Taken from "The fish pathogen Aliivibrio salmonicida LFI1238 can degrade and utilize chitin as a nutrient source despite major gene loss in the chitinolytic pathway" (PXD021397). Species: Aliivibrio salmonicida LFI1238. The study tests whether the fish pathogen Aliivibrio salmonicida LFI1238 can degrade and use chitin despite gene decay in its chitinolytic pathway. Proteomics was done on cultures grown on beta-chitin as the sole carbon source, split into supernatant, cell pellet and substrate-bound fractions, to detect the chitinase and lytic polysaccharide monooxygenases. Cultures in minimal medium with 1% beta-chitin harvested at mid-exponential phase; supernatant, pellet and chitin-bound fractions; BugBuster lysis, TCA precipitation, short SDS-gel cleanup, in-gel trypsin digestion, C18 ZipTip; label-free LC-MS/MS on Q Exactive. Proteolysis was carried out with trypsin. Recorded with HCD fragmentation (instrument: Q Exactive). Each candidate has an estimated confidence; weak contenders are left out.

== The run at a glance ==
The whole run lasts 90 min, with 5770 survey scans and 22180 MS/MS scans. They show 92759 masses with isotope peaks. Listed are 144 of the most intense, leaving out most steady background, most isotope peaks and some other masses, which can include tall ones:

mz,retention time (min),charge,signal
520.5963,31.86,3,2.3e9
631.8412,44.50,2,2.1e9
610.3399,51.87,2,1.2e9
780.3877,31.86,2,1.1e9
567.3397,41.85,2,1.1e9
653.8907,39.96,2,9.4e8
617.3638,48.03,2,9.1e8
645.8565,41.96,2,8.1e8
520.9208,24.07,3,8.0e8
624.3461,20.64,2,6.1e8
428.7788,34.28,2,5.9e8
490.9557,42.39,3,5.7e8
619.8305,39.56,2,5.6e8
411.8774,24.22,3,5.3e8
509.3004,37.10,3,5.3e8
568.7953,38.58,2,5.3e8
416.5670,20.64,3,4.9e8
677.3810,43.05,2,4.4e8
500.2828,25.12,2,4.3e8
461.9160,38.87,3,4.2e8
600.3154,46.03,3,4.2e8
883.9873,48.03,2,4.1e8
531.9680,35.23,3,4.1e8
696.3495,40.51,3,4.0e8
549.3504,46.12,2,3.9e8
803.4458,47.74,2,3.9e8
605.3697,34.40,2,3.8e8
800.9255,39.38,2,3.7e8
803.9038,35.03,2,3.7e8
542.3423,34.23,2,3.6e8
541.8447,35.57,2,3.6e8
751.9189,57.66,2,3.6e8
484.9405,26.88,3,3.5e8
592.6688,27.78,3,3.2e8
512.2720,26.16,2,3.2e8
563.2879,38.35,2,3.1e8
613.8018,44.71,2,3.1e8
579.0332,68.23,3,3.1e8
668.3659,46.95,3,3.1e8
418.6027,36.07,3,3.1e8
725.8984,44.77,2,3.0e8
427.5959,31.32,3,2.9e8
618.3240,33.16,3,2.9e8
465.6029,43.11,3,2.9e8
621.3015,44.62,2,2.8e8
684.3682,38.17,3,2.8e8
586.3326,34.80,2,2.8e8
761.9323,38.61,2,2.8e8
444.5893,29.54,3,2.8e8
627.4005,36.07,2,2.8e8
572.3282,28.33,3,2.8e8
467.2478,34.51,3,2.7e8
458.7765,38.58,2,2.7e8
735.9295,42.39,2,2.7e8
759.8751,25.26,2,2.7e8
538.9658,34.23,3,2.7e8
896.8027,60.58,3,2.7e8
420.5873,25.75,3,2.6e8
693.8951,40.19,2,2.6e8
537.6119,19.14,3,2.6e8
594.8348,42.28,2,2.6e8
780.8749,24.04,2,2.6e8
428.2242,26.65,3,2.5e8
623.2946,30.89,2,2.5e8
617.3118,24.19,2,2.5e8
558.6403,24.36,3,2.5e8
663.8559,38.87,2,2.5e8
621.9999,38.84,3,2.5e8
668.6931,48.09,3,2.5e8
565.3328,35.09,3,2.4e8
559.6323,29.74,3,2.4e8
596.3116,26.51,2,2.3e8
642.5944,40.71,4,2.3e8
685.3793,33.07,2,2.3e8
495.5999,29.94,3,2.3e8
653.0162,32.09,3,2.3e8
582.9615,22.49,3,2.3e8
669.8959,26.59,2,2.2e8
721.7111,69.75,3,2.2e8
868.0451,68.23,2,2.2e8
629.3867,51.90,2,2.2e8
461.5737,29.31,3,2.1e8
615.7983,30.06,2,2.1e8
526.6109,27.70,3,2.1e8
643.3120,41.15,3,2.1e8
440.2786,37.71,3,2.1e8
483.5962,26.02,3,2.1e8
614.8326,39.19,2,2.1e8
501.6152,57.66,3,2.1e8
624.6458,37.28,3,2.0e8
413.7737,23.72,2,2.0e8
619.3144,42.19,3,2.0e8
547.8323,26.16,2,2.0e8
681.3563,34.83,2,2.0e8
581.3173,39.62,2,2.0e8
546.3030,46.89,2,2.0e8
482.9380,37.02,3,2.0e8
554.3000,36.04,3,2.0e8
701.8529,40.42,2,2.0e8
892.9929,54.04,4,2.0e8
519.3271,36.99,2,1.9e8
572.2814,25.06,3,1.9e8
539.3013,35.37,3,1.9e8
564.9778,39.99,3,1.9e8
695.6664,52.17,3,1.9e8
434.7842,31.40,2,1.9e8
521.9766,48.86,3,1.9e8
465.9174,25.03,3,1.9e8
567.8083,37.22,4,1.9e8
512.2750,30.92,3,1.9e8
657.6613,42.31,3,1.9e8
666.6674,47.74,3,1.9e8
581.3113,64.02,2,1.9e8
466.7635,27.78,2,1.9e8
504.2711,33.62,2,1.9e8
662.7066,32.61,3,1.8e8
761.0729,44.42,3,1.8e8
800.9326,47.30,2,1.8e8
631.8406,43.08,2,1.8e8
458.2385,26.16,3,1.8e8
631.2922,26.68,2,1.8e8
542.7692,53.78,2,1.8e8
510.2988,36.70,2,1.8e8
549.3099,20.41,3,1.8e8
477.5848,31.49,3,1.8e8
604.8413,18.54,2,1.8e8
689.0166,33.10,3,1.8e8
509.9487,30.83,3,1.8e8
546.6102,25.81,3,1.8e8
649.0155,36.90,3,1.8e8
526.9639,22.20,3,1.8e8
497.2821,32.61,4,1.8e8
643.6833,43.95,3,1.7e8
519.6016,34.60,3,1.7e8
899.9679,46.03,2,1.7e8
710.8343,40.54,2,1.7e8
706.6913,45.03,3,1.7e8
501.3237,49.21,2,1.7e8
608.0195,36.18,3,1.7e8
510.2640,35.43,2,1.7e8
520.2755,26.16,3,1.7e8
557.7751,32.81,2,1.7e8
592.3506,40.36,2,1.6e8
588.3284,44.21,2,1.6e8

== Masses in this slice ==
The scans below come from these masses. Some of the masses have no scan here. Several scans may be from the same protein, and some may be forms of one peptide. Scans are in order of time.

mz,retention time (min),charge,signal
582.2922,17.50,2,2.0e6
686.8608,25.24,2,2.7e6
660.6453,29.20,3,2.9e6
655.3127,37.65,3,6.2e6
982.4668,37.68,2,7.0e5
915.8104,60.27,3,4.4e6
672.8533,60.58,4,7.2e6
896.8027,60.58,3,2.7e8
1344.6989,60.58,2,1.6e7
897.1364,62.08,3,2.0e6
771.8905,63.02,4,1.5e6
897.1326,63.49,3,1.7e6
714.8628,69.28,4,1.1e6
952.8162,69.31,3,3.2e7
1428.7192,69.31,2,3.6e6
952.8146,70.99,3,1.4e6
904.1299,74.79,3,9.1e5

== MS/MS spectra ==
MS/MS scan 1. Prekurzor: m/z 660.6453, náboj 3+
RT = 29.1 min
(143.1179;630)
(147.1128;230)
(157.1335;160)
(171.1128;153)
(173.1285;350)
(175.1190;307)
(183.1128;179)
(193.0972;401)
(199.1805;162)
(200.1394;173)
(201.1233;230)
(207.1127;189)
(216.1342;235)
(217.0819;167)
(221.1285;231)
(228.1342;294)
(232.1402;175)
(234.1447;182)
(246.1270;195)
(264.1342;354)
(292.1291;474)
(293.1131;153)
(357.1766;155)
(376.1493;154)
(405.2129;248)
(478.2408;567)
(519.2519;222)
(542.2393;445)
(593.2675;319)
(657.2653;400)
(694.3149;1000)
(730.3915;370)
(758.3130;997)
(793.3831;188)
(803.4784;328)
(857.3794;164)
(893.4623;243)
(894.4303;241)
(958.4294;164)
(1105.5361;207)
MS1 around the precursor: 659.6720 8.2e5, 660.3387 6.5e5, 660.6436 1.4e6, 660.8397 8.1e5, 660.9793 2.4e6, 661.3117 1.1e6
Fragment matches: 175.1190 is y1 +R, 232.1402 is y2 +G, 542.2393 is y4 +YM[Oxidation], 657.2653 is y5 +D, 758.3130 is y6 +T, 857.3794 is y7 +V, 958.4294 is y8 +T, 216.1342 is b2 +SK, 730.3915 is b7, 893.4623 is b8 +Y, 478.2408 is y4-CH4SO, 593.2675 is y5-CH4SO, 694.3149 is y6-CH4SO, 793.3831 is y7-CH4SO, 894.4303 is y8-CH4SO, 1105.5361 is b10-H2O
Putative peptide: SKAVC[Carbamidomethyl]IAYETVTDYM[Oxidation]GR
Certainty: firm, 99%
Source protein: Alanine dehydrogenase (aladh, B6ENN0)

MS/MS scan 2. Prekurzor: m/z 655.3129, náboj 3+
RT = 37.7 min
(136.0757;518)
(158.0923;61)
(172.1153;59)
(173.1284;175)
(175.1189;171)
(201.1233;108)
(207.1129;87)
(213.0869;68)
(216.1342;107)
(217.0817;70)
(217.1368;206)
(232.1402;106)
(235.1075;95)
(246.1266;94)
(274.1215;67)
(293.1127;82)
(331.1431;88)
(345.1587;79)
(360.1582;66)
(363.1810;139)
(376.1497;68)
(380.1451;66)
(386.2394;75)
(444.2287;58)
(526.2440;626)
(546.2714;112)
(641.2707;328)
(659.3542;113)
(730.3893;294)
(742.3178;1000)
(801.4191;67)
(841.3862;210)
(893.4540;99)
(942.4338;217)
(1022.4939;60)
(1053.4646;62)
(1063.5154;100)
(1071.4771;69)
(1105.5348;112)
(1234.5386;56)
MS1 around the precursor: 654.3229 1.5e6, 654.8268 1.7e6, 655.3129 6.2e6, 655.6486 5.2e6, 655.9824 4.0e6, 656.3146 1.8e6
Against scan 1, this peptide measures about 16.00 Da lighter. Shared peaks include scan 1's b2, b7, b8, y1 and y2. Shifted by that mass: scan 1's y4 to 526.2440, y5 to 641.2707, y6 to 742.3178, y7 to 841.3862, y8 to 942.4338.
Fragment matches: 175.1189 is y1 +R, 232.1402 is y2 +G, 363.1810 is y3 +M, 526.2440 is y4 +Y, 641.2707 is y5 +D, 742.3178 is y6 +T, 841.3862 is y7 +V, 942.4338 is y8 +T, 1071.4771 is y9 +E, 1234.5386 is y10 +Y, 216.1342 is b2 +SK, 386.2394 is b4 +AV, 546.2714 is b5 +C[Carbamidomethyl], 659.3542 is b6 +I, 730.3893 is b7 +A, 893.4540 is b8 +Y, 1022.4939 is b9 +E, 158.0923 is y1-NH3, 1053.4646 is y9-H2O, 1105.5348 is b10-H2O, 173.1284 is int. TV-CO, 201.1233 is int. TV, 207.1129 is int. AY-CO, 217.0817 is int. TD, 235.1075 is int. AY, 246.1266 is int. C[Carbamidomethyl]I-CO, 274.1215 is int. C[Carbamidomethyl]I, 293.1127 is int. YE, 331.1431 is int. AVC[Carbamidomethyl], 345.1587 is int. C[Carbamidomethyl]IA, 380.1451 is int. TDY, 444.2287 is int. AVC[Carbamidomethyl]I, 136.0757 is Y immonium
Putative peptide: SKAVC[Carbamidomethyl]IAYETVTDYMGR
Certainty: firm, 99%
Source protein: Alanine dehydrogenase (aladh, B6ENN0)

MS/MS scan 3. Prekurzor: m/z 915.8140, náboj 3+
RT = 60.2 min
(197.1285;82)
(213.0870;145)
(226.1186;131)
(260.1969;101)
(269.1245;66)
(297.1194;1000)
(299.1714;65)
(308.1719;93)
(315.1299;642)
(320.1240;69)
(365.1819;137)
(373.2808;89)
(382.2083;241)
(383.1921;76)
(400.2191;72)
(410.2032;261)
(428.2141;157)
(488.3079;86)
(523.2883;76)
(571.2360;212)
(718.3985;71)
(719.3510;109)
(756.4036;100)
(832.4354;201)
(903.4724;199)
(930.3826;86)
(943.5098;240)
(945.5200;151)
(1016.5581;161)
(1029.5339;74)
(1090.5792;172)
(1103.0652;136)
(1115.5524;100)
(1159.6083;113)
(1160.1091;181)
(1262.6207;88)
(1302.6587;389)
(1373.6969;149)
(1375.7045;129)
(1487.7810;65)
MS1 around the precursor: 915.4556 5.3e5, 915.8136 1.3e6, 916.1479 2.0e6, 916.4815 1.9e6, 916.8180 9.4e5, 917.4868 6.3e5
Fragment matches: 260.1969 is y2 +IK, 373.2808 is y3 +L, 488.3079 is y4 +D, 718.3985 is y6 +TE, 943.5098 is y8 +PQ, 1090.5792 is y9 +F, 1302.6587 is y11 +PD, 1373.6969 is y12 +A, 1029.5339 is y17^2+, 1103.0652 is y18^2+ +F, 1159.6083 is y19^2+ +L, 315.1299 is b3 +EGQ, 428.2141 is b4 +I, 297.1194 is b3-H2O, 410.2032 is b4-H2O, 523.2883 is b5-H2O, 400.2191 is a4, 213.0870 is int. PD, 226.1186 is int. PQ, 299.1714 is int. GQI, 308.1719 is int. LH[Carbamidomethyl], 571.2360 is int. PQTED, 1160.1091 is y19^2+ isotope
Putative peptide: EGQILFTYLH[Carbamidomethyl]LAPDFPQTEDLIK
Certainty: fair, 70%
Alternative assignments: anything else [speculative, 30%]
Source protein: Alanine dehydrogenase (aladh, B6ENN0), if the peptide is right

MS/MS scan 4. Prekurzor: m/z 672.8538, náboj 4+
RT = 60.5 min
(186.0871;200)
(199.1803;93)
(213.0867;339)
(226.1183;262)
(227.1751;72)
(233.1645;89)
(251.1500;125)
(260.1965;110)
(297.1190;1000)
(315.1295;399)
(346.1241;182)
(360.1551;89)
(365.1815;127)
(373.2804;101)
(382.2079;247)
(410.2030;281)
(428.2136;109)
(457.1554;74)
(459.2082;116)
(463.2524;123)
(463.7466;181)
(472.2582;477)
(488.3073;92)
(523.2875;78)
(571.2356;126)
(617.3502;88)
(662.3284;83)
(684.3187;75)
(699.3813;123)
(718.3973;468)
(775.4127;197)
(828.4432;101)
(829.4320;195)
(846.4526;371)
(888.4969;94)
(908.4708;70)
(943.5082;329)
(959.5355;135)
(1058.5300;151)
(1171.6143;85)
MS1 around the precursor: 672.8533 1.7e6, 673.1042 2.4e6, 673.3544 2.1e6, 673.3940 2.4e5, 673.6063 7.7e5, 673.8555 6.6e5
Fragment matches: 260.1965 is y2 +IK, 373.2804 is y3 +L, 488.3073 is y4 +D, 617.3502 is y5 +E, 718.3973 is y6 +T, 846.4526 is y7 +Q, 943.5082 is y8 +P, 472.2582 is y8^2+, 315.1295 is b3 +EGQ, 428.2136 is b4 +I, 828.4432 is y7-H2O, 829.4320 is y7-NH3, 463.2524 is y8-H2O^2+, 463.7466 is y8-NH3^2+, 297.1190 is b3-H2O, 410.2030 is b4-H2O, 523.2875 is b5-H2O, 186.0871 is int. GQ, 199.1803 is int. IL-CO, 213.0867 is int. PD, 226.1183 is int. PQ, 227.1751 is int. IL, 251.1500 is int. LH, 346.1241 is int. TED, 360.1551 is int. PDF, 459.2082 is int. TEDL, 571.2356 is int. PQTED, 684.3187 is int. PQTEDL
Putative peptide: EGQILFTYLHLAPDFPQTEDLIK
Certainty: good, 90%
Source protein: Alanine dehydrogenase (aladh, B6ENN0)

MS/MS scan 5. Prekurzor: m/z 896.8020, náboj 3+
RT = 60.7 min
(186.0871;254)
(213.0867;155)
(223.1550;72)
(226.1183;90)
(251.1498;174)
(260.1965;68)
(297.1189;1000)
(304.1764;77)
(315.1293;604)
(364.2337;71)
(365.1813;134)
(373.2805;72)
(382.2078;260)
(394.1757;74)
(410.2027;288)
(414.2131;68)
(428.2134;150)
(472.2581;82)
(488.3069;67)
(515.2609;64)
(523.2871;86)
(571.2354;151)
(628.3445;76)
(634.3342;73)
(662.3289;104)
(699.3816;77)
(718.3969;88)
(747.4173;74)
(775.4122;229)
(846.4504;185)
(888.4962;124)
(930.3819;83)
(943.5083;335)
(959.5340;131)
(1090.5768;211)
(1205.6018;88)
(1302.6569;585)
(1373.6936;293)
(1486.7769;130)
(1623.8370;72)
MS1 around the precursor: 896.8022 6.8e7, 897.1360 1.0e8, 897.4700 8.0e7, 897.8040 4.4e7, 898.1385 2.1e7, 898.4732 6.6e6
The same neutral mass as scan 4, in a different charge state and at about the same time. Recurring here: scan 4's b4, y2, y3, y4, y6, y7, y8 and y8^2+.
Fragment matches: 260.1965 is y2 +IK, 373.2805 is y3 +L, 488.3069 is y4 +D, 718.3969 is y6 +TE, 846.4504 is y7 +Q, 943.5083 is y8 +P, 472.2581 is y8^2+, 1090.5768 is y9 +F, 1205.6018 is y10 +D, 1302.6569 is y11 +P, 1373.6936 is y12 +A, 1486.7769 is y13 +L, 1623.8370 is y14 +H, 315.1293 is b3 +EGQ, 428.2134 is b4 +I, 297.1189 is b3-H2O, 410.2027 is b4-H2O, 523.2871 is b5-H2O, 186.0871 is int. GQ, 213.0867 is int. PD, 223.1550 is int. LH-CO, 226.1183 is int. PQ, 251.1498 is int. LH, 364.2337 is int. LHL, 414.2131 is int. YLH, 515.2609 is int. TYLH, 571.2354 is int. PQTED
Putative peptide: EGQILFTYLHLAPDFPQTEDLIK
Certainty: firm, 99%
Source protein: Alanine dehydrogenase (aladh, B6ENN0)

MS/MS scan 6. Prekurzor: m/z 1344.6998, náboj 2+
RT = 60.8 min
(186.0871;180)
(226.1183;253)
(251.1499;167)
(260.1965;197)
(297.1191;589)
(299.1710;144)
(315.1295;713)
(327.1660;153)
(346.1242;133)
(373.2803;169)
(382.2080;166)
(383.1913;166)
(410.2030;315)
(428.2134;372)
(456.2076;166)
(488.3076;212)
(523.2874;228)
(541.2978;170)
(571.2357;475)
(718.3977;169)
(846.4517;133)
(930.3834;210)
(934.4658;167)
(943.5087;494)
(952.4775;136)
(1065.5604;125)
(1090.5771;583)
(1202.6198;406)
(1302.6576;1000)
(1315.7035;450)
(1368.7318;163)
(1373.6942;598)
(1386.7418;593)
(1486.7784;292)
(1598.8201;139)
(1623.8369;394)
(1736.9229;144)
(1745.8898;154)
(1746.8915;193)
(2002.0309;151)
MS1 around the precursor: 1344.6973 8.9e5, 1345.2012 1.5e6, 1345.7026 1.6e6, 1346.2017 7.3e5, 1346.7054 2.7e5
Same neutral mass as scan 5, in a different charge state and at about the same time. Recurring here: that scan's y6, y7, y8, y9, y11, y12, y13 and y14.
Fragment matches: 260.1965 is y2 +IK, 373.2803 is y3 +L, 488.3076 is y4 +D, 718.3977 is y6 +TE, 846.4517 is y7 +Q, 943.5087 is y8 +P, 1090.5771 is y9 +F, 1302.6576 is y11 +PD, 1373.6942 is y12 +A, 1486.7784 is y13 +L, 1623.8369 is y14 +H, 1736.9229 is y15 +L, 315.1295 is b3 +EGQ, 428.2134 is b4 +I, 541.2978 is b5 +L, 952.4775 is b8 +FTY, 1065.5604 is b9 +L, 1202.6198 is b10 +H, 1315.7035 is b11 +L, 1386.7418 is b12 +A, 1598.8201 is b14 +PD, 1745.8898 is b15 +F, 297.1191 is b3-H2O, 410.2030 is b4-H2O, 523.2874 is b5-H2O, 934.4658 is b8-H2O, 1368.7318 is b12-H2O, 186.0871 is int. GQ, 226.1183 is int. PQ, 251.1499 is int. LH, 299.1710 is int. GQI, 327.1660 is int. PQT, 346.1242 is int. TED, 456.2076 is int. PQTE, 571.2357 is int. PQTED, 1746.8915 is b15 isotope
Putative peptide: EGQILFTYLHLAPDFPQTEDLIK
Certainty: firm, 99%
Source protein: Alanine dehydrogenase (aladh, B6ENN0)

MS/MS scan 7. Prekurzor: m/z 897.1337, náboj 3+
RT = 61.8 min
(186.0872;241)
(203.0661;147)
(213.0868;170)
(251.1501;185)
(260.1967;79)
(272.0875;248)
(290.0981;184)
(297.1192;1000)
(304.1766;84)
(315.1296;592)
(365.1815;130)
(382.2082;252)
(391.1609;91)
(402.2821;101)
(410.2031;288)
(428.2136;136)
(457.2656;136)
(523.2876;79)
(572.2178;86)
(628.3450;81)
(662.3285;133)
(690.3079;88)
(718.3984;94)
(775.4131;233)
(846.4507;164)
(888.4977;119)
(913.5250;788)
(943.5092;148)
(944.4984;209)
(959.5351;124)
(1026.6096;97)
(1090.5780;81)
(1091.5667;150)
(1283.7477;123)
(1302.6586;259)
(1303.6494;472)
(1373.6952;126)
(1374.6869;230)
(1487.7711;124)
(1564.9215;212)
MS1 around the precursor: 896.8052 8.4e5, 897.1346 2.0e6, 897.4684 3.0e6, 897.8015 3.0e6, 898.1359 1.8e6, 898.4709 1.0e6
Compared with scan 4, the neutral mass is about 0.99 Da heavier. Recurring here: that scan's b3, b4, y2 and y6. Shifted by that mass: that scan's y8 to 944.4984.
Fragment matches: 260.1967 is y2 +IK, 718.3984 is y6, 944.4984 is y8 +PQ[Deamidated], 1091.5667 is y9 +F, 1303.6494 is y11 +PD, 1374.6869 is y12 +A, 1487.7711 is y13 +L, 315.1296 is b3 +EGQ, 428.2136 is b4 +I, 297.1192 is b3-H2O, 410.2031 is b4-H2O, 523.2876 is b5-H2O, 186.0872 is int. GQ, 213.0868 is int. PD, 251.1501 is int. LH
Putative peptide: EGQILFTYLHLAPDFPQ[Deamidated]TEDLIK
Certainty: fair, 75%
Alternative assignments: EGQILFTYLHLAPDFPQTEDLIK selected as M+1 [speculative, 5%]; anything else [speculative, 20%]
Source protein: Alanine dehydrogenase (aladh, B6ENN0), if the peptide is right

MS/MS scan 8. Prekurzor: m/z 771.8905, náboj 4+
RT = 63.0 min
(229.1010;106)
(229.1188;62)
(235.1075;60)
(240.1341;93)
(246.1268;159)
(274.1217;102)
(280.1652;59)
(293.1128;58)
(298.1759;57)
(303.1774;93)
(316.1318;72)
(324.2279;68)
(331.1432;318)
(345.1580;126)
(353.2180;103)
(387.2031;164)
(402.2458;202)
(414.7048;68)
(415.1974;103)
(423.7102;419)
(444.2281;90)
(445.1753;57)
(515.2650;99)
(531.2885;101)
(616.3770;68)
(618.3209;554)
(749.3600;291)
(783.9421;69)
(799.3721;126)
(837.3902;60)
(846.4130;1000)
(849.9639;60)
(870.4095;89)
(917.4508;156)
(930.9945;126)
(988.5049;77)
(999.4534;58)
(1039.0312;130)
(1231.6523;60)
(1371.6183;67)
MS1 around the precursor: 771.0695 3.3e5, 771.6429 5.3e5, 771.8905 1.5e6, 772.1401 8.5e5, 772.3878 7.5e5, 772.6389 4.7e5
Fragment matches: 303.1774 is y3 +AGR, 402.2458 is y4 +V, 531.2885 is y5 +E, 618.3209 is y6 +S, 749.3600 is y7 +M, 846.4130 is y8 +P, 423.7102 is y8^2+, 917.4508 is y9 +A, 783.9421 is y15^2+, 930.9945 is y17^2+ +YM, 988.5049 is y18^2+ +D, 1039.0312 is y19^2+ +T, 331.1432 is b3 +AVC[Carbamidomethyl], 444.2281 is b4 +I, 515.2650 is b5 +A, 414.7048 is y8-H2O^2+, 415.1974 is y8-NH3^2+, 229.1010 is int. PM, 229.1188 is int. EV, 235.1075 is int. AY, 246.1268 is int. C[Carbamidomethyl]I-CO, 274.1217 is int. C[Carbamidomethyl]I, 293.1128 is int. YE, 316.1318 is int. PMS, 324.2279 is int. LPL, 345.1580 is int. C[Carbamidomethyl]IA, 445.1753 is int. PMSE
Putative peptide: AVC[Carbamidomethyl]IAYETVTDYMGRLPLLAPMSEVAGR selected as M+1
Certainty: firm, 99%
Source protein: Alanine dehydrogenase (aladh, B6ENN0)

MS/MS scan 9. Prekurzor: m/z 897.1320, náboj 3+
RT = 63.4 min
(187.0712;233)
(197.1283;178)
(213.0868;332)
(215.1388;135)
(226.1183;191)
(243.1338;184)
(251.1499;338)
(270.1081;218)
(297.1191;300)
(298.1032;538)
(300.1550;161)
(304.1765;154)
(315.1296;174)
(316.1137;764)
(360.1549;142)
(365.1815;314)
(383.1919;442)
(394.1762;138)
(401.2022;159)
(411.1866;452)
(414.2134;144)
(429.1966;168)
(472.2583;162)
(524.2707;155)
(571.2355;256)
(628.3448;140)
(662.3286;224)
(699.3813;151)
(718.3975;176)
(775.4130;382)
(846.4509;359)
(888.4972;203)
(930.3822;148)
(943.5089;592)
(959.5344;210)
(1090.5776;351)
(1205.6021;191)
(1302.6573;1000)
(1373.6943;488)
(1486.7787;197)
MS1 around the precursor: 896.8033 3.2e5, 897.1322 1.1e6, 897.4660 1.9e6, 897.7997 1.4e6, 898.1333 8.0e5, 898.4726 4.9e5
Relative to scan 4, the neutral mass is about 0.99 Da heavier. The peaks in common include that scan's y6, y7, y8 and y8^2+. Moved by the same mass: that scan's b3 to 316.1137, b4 to 429.1966.
Fragment matches: 718.3975 is y6, 846.4509 is y7 +Q, 943.5089 is y8 +P, 472.2583 is y8^2+, 1090.5776 is y9 +F, 1205.6021 is y10 +D, 1302.6573 is y11 +P, 1373.6943 is y12 +A, 1486.7787 is y13 +L, 187.0712 is b2 +EG, 316.1137 is b3 +Q[Deamidated], 429.1966 is b4 +I, 298.1032 is b3-H2O, 411.1866 is b4-H2O, 524.2707 is b5-H2O, 401.2022 is a4, 213.0868 is int. PD, 215.1388 is int. Q[Deamidated]I-CO, 226.1183 is int. PQ, 243.1338 is int. Q[Deamidated]I, 251.1499 is int. LH, 300.1550 is int. GQ[Deamidated]I, 360.1549 is int. PDF, 414.2134 is int. YLH, 571.2355 is int. PQTED
Putative peptide: EGQ[Deamidated]ILFTYLHLAPDFPQTEDLIK
Certainty: firm, 98%
Source protein: Alanine dehydrogenase (aladh, B6ENN0)

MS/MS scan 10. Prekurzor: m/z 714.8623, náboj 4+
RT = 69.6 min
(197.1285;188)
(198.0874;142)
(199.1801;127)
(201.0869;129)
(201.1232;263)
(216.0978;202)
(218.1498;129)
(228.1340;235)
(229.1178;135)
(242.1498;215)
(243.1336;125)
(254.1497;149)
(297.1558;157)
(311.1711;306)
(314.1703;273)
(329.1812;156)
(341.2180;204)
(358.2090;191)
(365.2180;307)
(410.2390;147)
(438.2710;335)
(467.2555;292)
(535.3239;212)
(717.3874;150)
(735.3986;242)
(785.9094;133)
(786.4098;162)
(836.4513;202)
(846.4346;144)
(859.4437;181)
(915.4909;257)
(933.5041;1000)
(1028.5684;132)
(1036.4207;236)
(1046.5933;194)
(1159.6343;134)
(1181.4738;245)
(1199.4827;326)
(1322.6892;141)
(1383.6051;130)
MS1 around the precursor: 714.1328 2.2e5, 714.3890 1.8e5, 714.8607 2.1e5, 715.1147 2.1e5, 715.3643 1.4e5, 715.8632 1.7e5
Fragment matches: 218.1498 is y2 +AK, 365.2180 is y3 +F, 535.3239 is y5 +GI, 735.3986 is y7 +AE, 836.4513 is y8 +T, 933.5041 is y9 +P, 467.2555 is y9^2+, 1046.5933 is y10 +L, 216.0978 is b3 +AGS, 1036.4207 is b11, 1199.4827 is b12 +Y, 1383.6051 is b14 +IA, 201.1232 is y2-NH3, 717.3874 is y7-H2O, 915.4909 is y9-H2O, 1028.5684 is y10-H2O, 198.0874 is b3-H2O, 1181.4738 is b12-H2O, 201.0869 is int. AE, 228.1340 is int. GIG, 329.1812 is int. GASI, 341.2180 is int. IAVG
Putative peptide: AGSGIGFTDDDYIAVGASILPTAEGIFAK
Certainty: good, 90%
Source protein: Alanine dehydrogenase (aladh, B6ENN0)

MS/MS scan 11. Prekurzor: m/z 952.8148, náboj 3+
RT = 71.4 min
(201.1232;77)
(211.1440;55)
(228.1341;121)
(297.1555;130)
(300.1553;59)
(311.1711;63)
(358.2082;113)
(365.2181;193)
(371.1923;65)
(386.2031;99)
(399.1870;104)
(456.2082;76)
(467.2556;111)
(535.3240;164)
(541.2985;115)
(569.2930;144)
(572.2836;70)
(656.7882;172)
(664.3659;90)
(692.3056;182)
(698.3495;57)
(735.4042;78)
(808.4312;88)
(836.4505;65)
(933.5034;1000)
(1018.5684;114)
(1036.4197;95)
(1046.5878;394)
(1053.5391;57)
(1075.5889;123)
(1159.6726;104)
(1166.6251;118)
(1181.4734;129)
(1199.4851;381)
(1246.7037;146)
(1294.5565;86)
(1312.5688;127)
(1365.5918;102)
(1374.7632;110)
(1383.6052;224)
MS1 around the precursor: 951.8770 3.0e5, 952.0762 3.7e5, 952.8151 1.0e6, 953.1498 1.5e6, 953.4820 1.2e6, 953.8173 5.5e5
The same neutral mass as scan 10, in a different charge state, but 2 min later. The peaks in common include scan 10's b14, y3, y5, y7, y8, y9, y9^2+ and y10.
Fragment matches: 365.2181 is y3 +FAK, 535.3240 is y5 +GI, 664.3659 is y6 +E, 735.4042 is y7 +A, 836.4505 is y8 +T, 933.5034 is y9 +P, 467.2556 is y9^2+, 1046.5878 is y10 +L, 1159.6726 is y11 +I, 1246.7037 is y12 +S, 1374.7632 is y14 +GA, 386.2031 is b5, 1036.4197 is b11, 1199.4851 is b12 +Y, 1312.5688 is b13 +I, 1383.6052 is b14 +A, 201.1232 is y2-NH3, 572.2836 is b7-H2O, 1181.4734 is b12-H2O, 1294.5565 is b13-H2O, 1365.5918 is b14-H2O, 358.2082 is a5, 211.1440 is int. LP, 228.1341 is int. GIG, 300.1553 is int. EGI, 371.1923 is int. AEGI, 399.1870 is int. PTAE, 456.2082 is int. PTAEG, 569.2930 is int. PTAEGI
Putative peptide: AGSGIGFTDDDYIAVGASILPTAEGIFAK
Certainty: firm, 99%
Source protein: Alanine dehydrogenase (aladh, B6ENN0)

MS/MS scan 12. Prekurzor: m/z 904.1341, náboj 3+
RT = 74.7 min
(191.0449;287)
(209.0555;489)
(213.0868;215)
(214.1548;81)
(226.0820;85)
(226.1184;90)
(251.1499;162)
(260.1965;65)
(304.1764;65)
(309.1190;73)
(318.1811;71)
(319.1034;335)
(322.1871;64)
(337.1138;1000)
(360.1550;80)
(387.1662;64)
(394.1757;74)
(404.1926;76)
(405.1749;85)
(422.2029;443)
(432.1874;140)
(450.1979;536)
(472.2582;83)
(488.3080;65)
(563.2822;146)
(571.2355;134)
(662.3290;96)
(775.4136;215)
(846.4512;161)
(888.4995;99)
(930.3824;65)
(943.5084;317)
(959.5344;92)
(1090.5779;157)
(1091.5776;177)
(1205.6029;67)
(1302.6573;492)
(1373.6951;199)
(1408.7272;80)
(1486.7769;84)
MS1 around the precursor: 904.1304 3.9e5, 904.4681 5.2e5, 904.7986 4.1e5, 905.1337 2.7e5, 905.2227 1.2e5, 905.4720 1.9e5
Against scan 4, the neutral mass is about 21.99 Da heavier. Shared peaks include that scan's y2, y4, y7, y8 and y8^2+. Shifted by that mass: scan 4's b4 to 450.1979.
Fragment matches: 260.1965 is y2 +IK, 488.3080 is y4 +DL, 846.4512 is y7 +QTE, 943.5084 is y8 +P, 472.2582 is y8^2+, 1090.5779 is y9 +F, 1205.6029 is y10 +D, 1302.6573 is y11 +P, 1373.6951 is y12 +A, 1486.7769 is y13 +L, 209.0555 is b2 +E[Cation:Na]G, 337.1138 is b3 +Q, 450.1979 is b4 +I, 563.2822 is b5 +L, 1408.7272 is b12, 191.0449 is b2-H2O, 319.1034 is b3-H2O, 432.1874 is b4-H2O, 309.1190 is a3, 422.2029 is a4, 213.0868 is int. PD, 226.1184 is int. PQ, 251.1499 is int. LH, 322.1871 is int. HLA, 360.1550 is int. PDF, 571.2355 is int. PQTED, 1091.5776 is y9 isotope
Putative peptide: EGQILFTYLHLAPDFPQTEDLIK + a sodium ion in place of a proton (+21.982 Da) (site open)
Certainty: good, 90%
Source protein: Alanine dehydrogenase (aladh, B6ENN0)

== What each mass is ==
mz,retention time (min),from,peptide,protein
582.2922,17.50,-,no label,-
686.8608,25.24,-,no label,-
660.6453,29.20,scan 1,SKAVC[Carbamidomethyl]IAYETVTDYM[Oxidation]GR,aladh
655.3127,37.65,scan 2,SKAVC[Carbamidomethyl]IAYETVTDYMGR,aladh
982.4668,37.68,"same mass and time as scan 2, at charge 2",SKAVC[Carbamidomethyl]IAYETVTDYMGR,aladh
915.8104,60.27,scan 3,EGQILFTYLH[Carbamidomethyl]LAPDFPQTEDLIK (uncertain),"aladh, if the peptide is right"
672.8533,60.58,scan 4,EGQILFTYLHLAPDFPQTEDLIK,aladh
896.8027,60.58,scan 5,EGQILFTYLHLAPDFPQTEDLIK,aladh
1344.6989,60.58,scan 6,EGQILFTYLHLAPDFPQTEDLIK,aladh
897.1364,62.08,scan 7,EGQILFTYLHLAPDFPQ[Deamidated]TEDLIK (uncertain),"aladh, if the peptide is right"
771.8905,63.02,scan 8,AVC[Carbamidomethyl]IAYETVTDYMGRLPLLAPMSEVAGR selected as M+1,aladh
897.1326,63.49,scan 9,EGQ[Deamidated]ILFTYLHLAPDFPQTEDLIK,aladh
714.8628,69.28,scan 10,AGSGIGFTDDDYIAVGASILPTAEGIFAK,aladh
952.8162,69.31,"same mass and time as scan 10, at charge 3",AGSGIGFTDDDYIAVGASILPTAEGIFAK,aladh
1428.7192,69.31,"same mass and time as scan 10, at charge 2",AGSGIGFTDDDYIAVGASILPTAEGIFAK,aladh
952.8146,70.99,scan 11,AGSGIGFTDDDYIAVGASILPTAEGIFAK,aladh
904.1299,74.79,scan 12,"EGQILFTYLHLAPDFPQTEDLIK plus a sodium ion in place of a proton (+21.982 Da), site not determined",aladh

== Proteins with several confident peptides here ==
- Scans 1, 2, 4, 5, 6, 8, 9, 10, 11 and 12: 4 peptides of Alanine dehydrogenase (aladh, B6ENN0). These scans cover residues 39-67 and 87-139 of its 372 residues. Scans 3 and 7 may belong here too.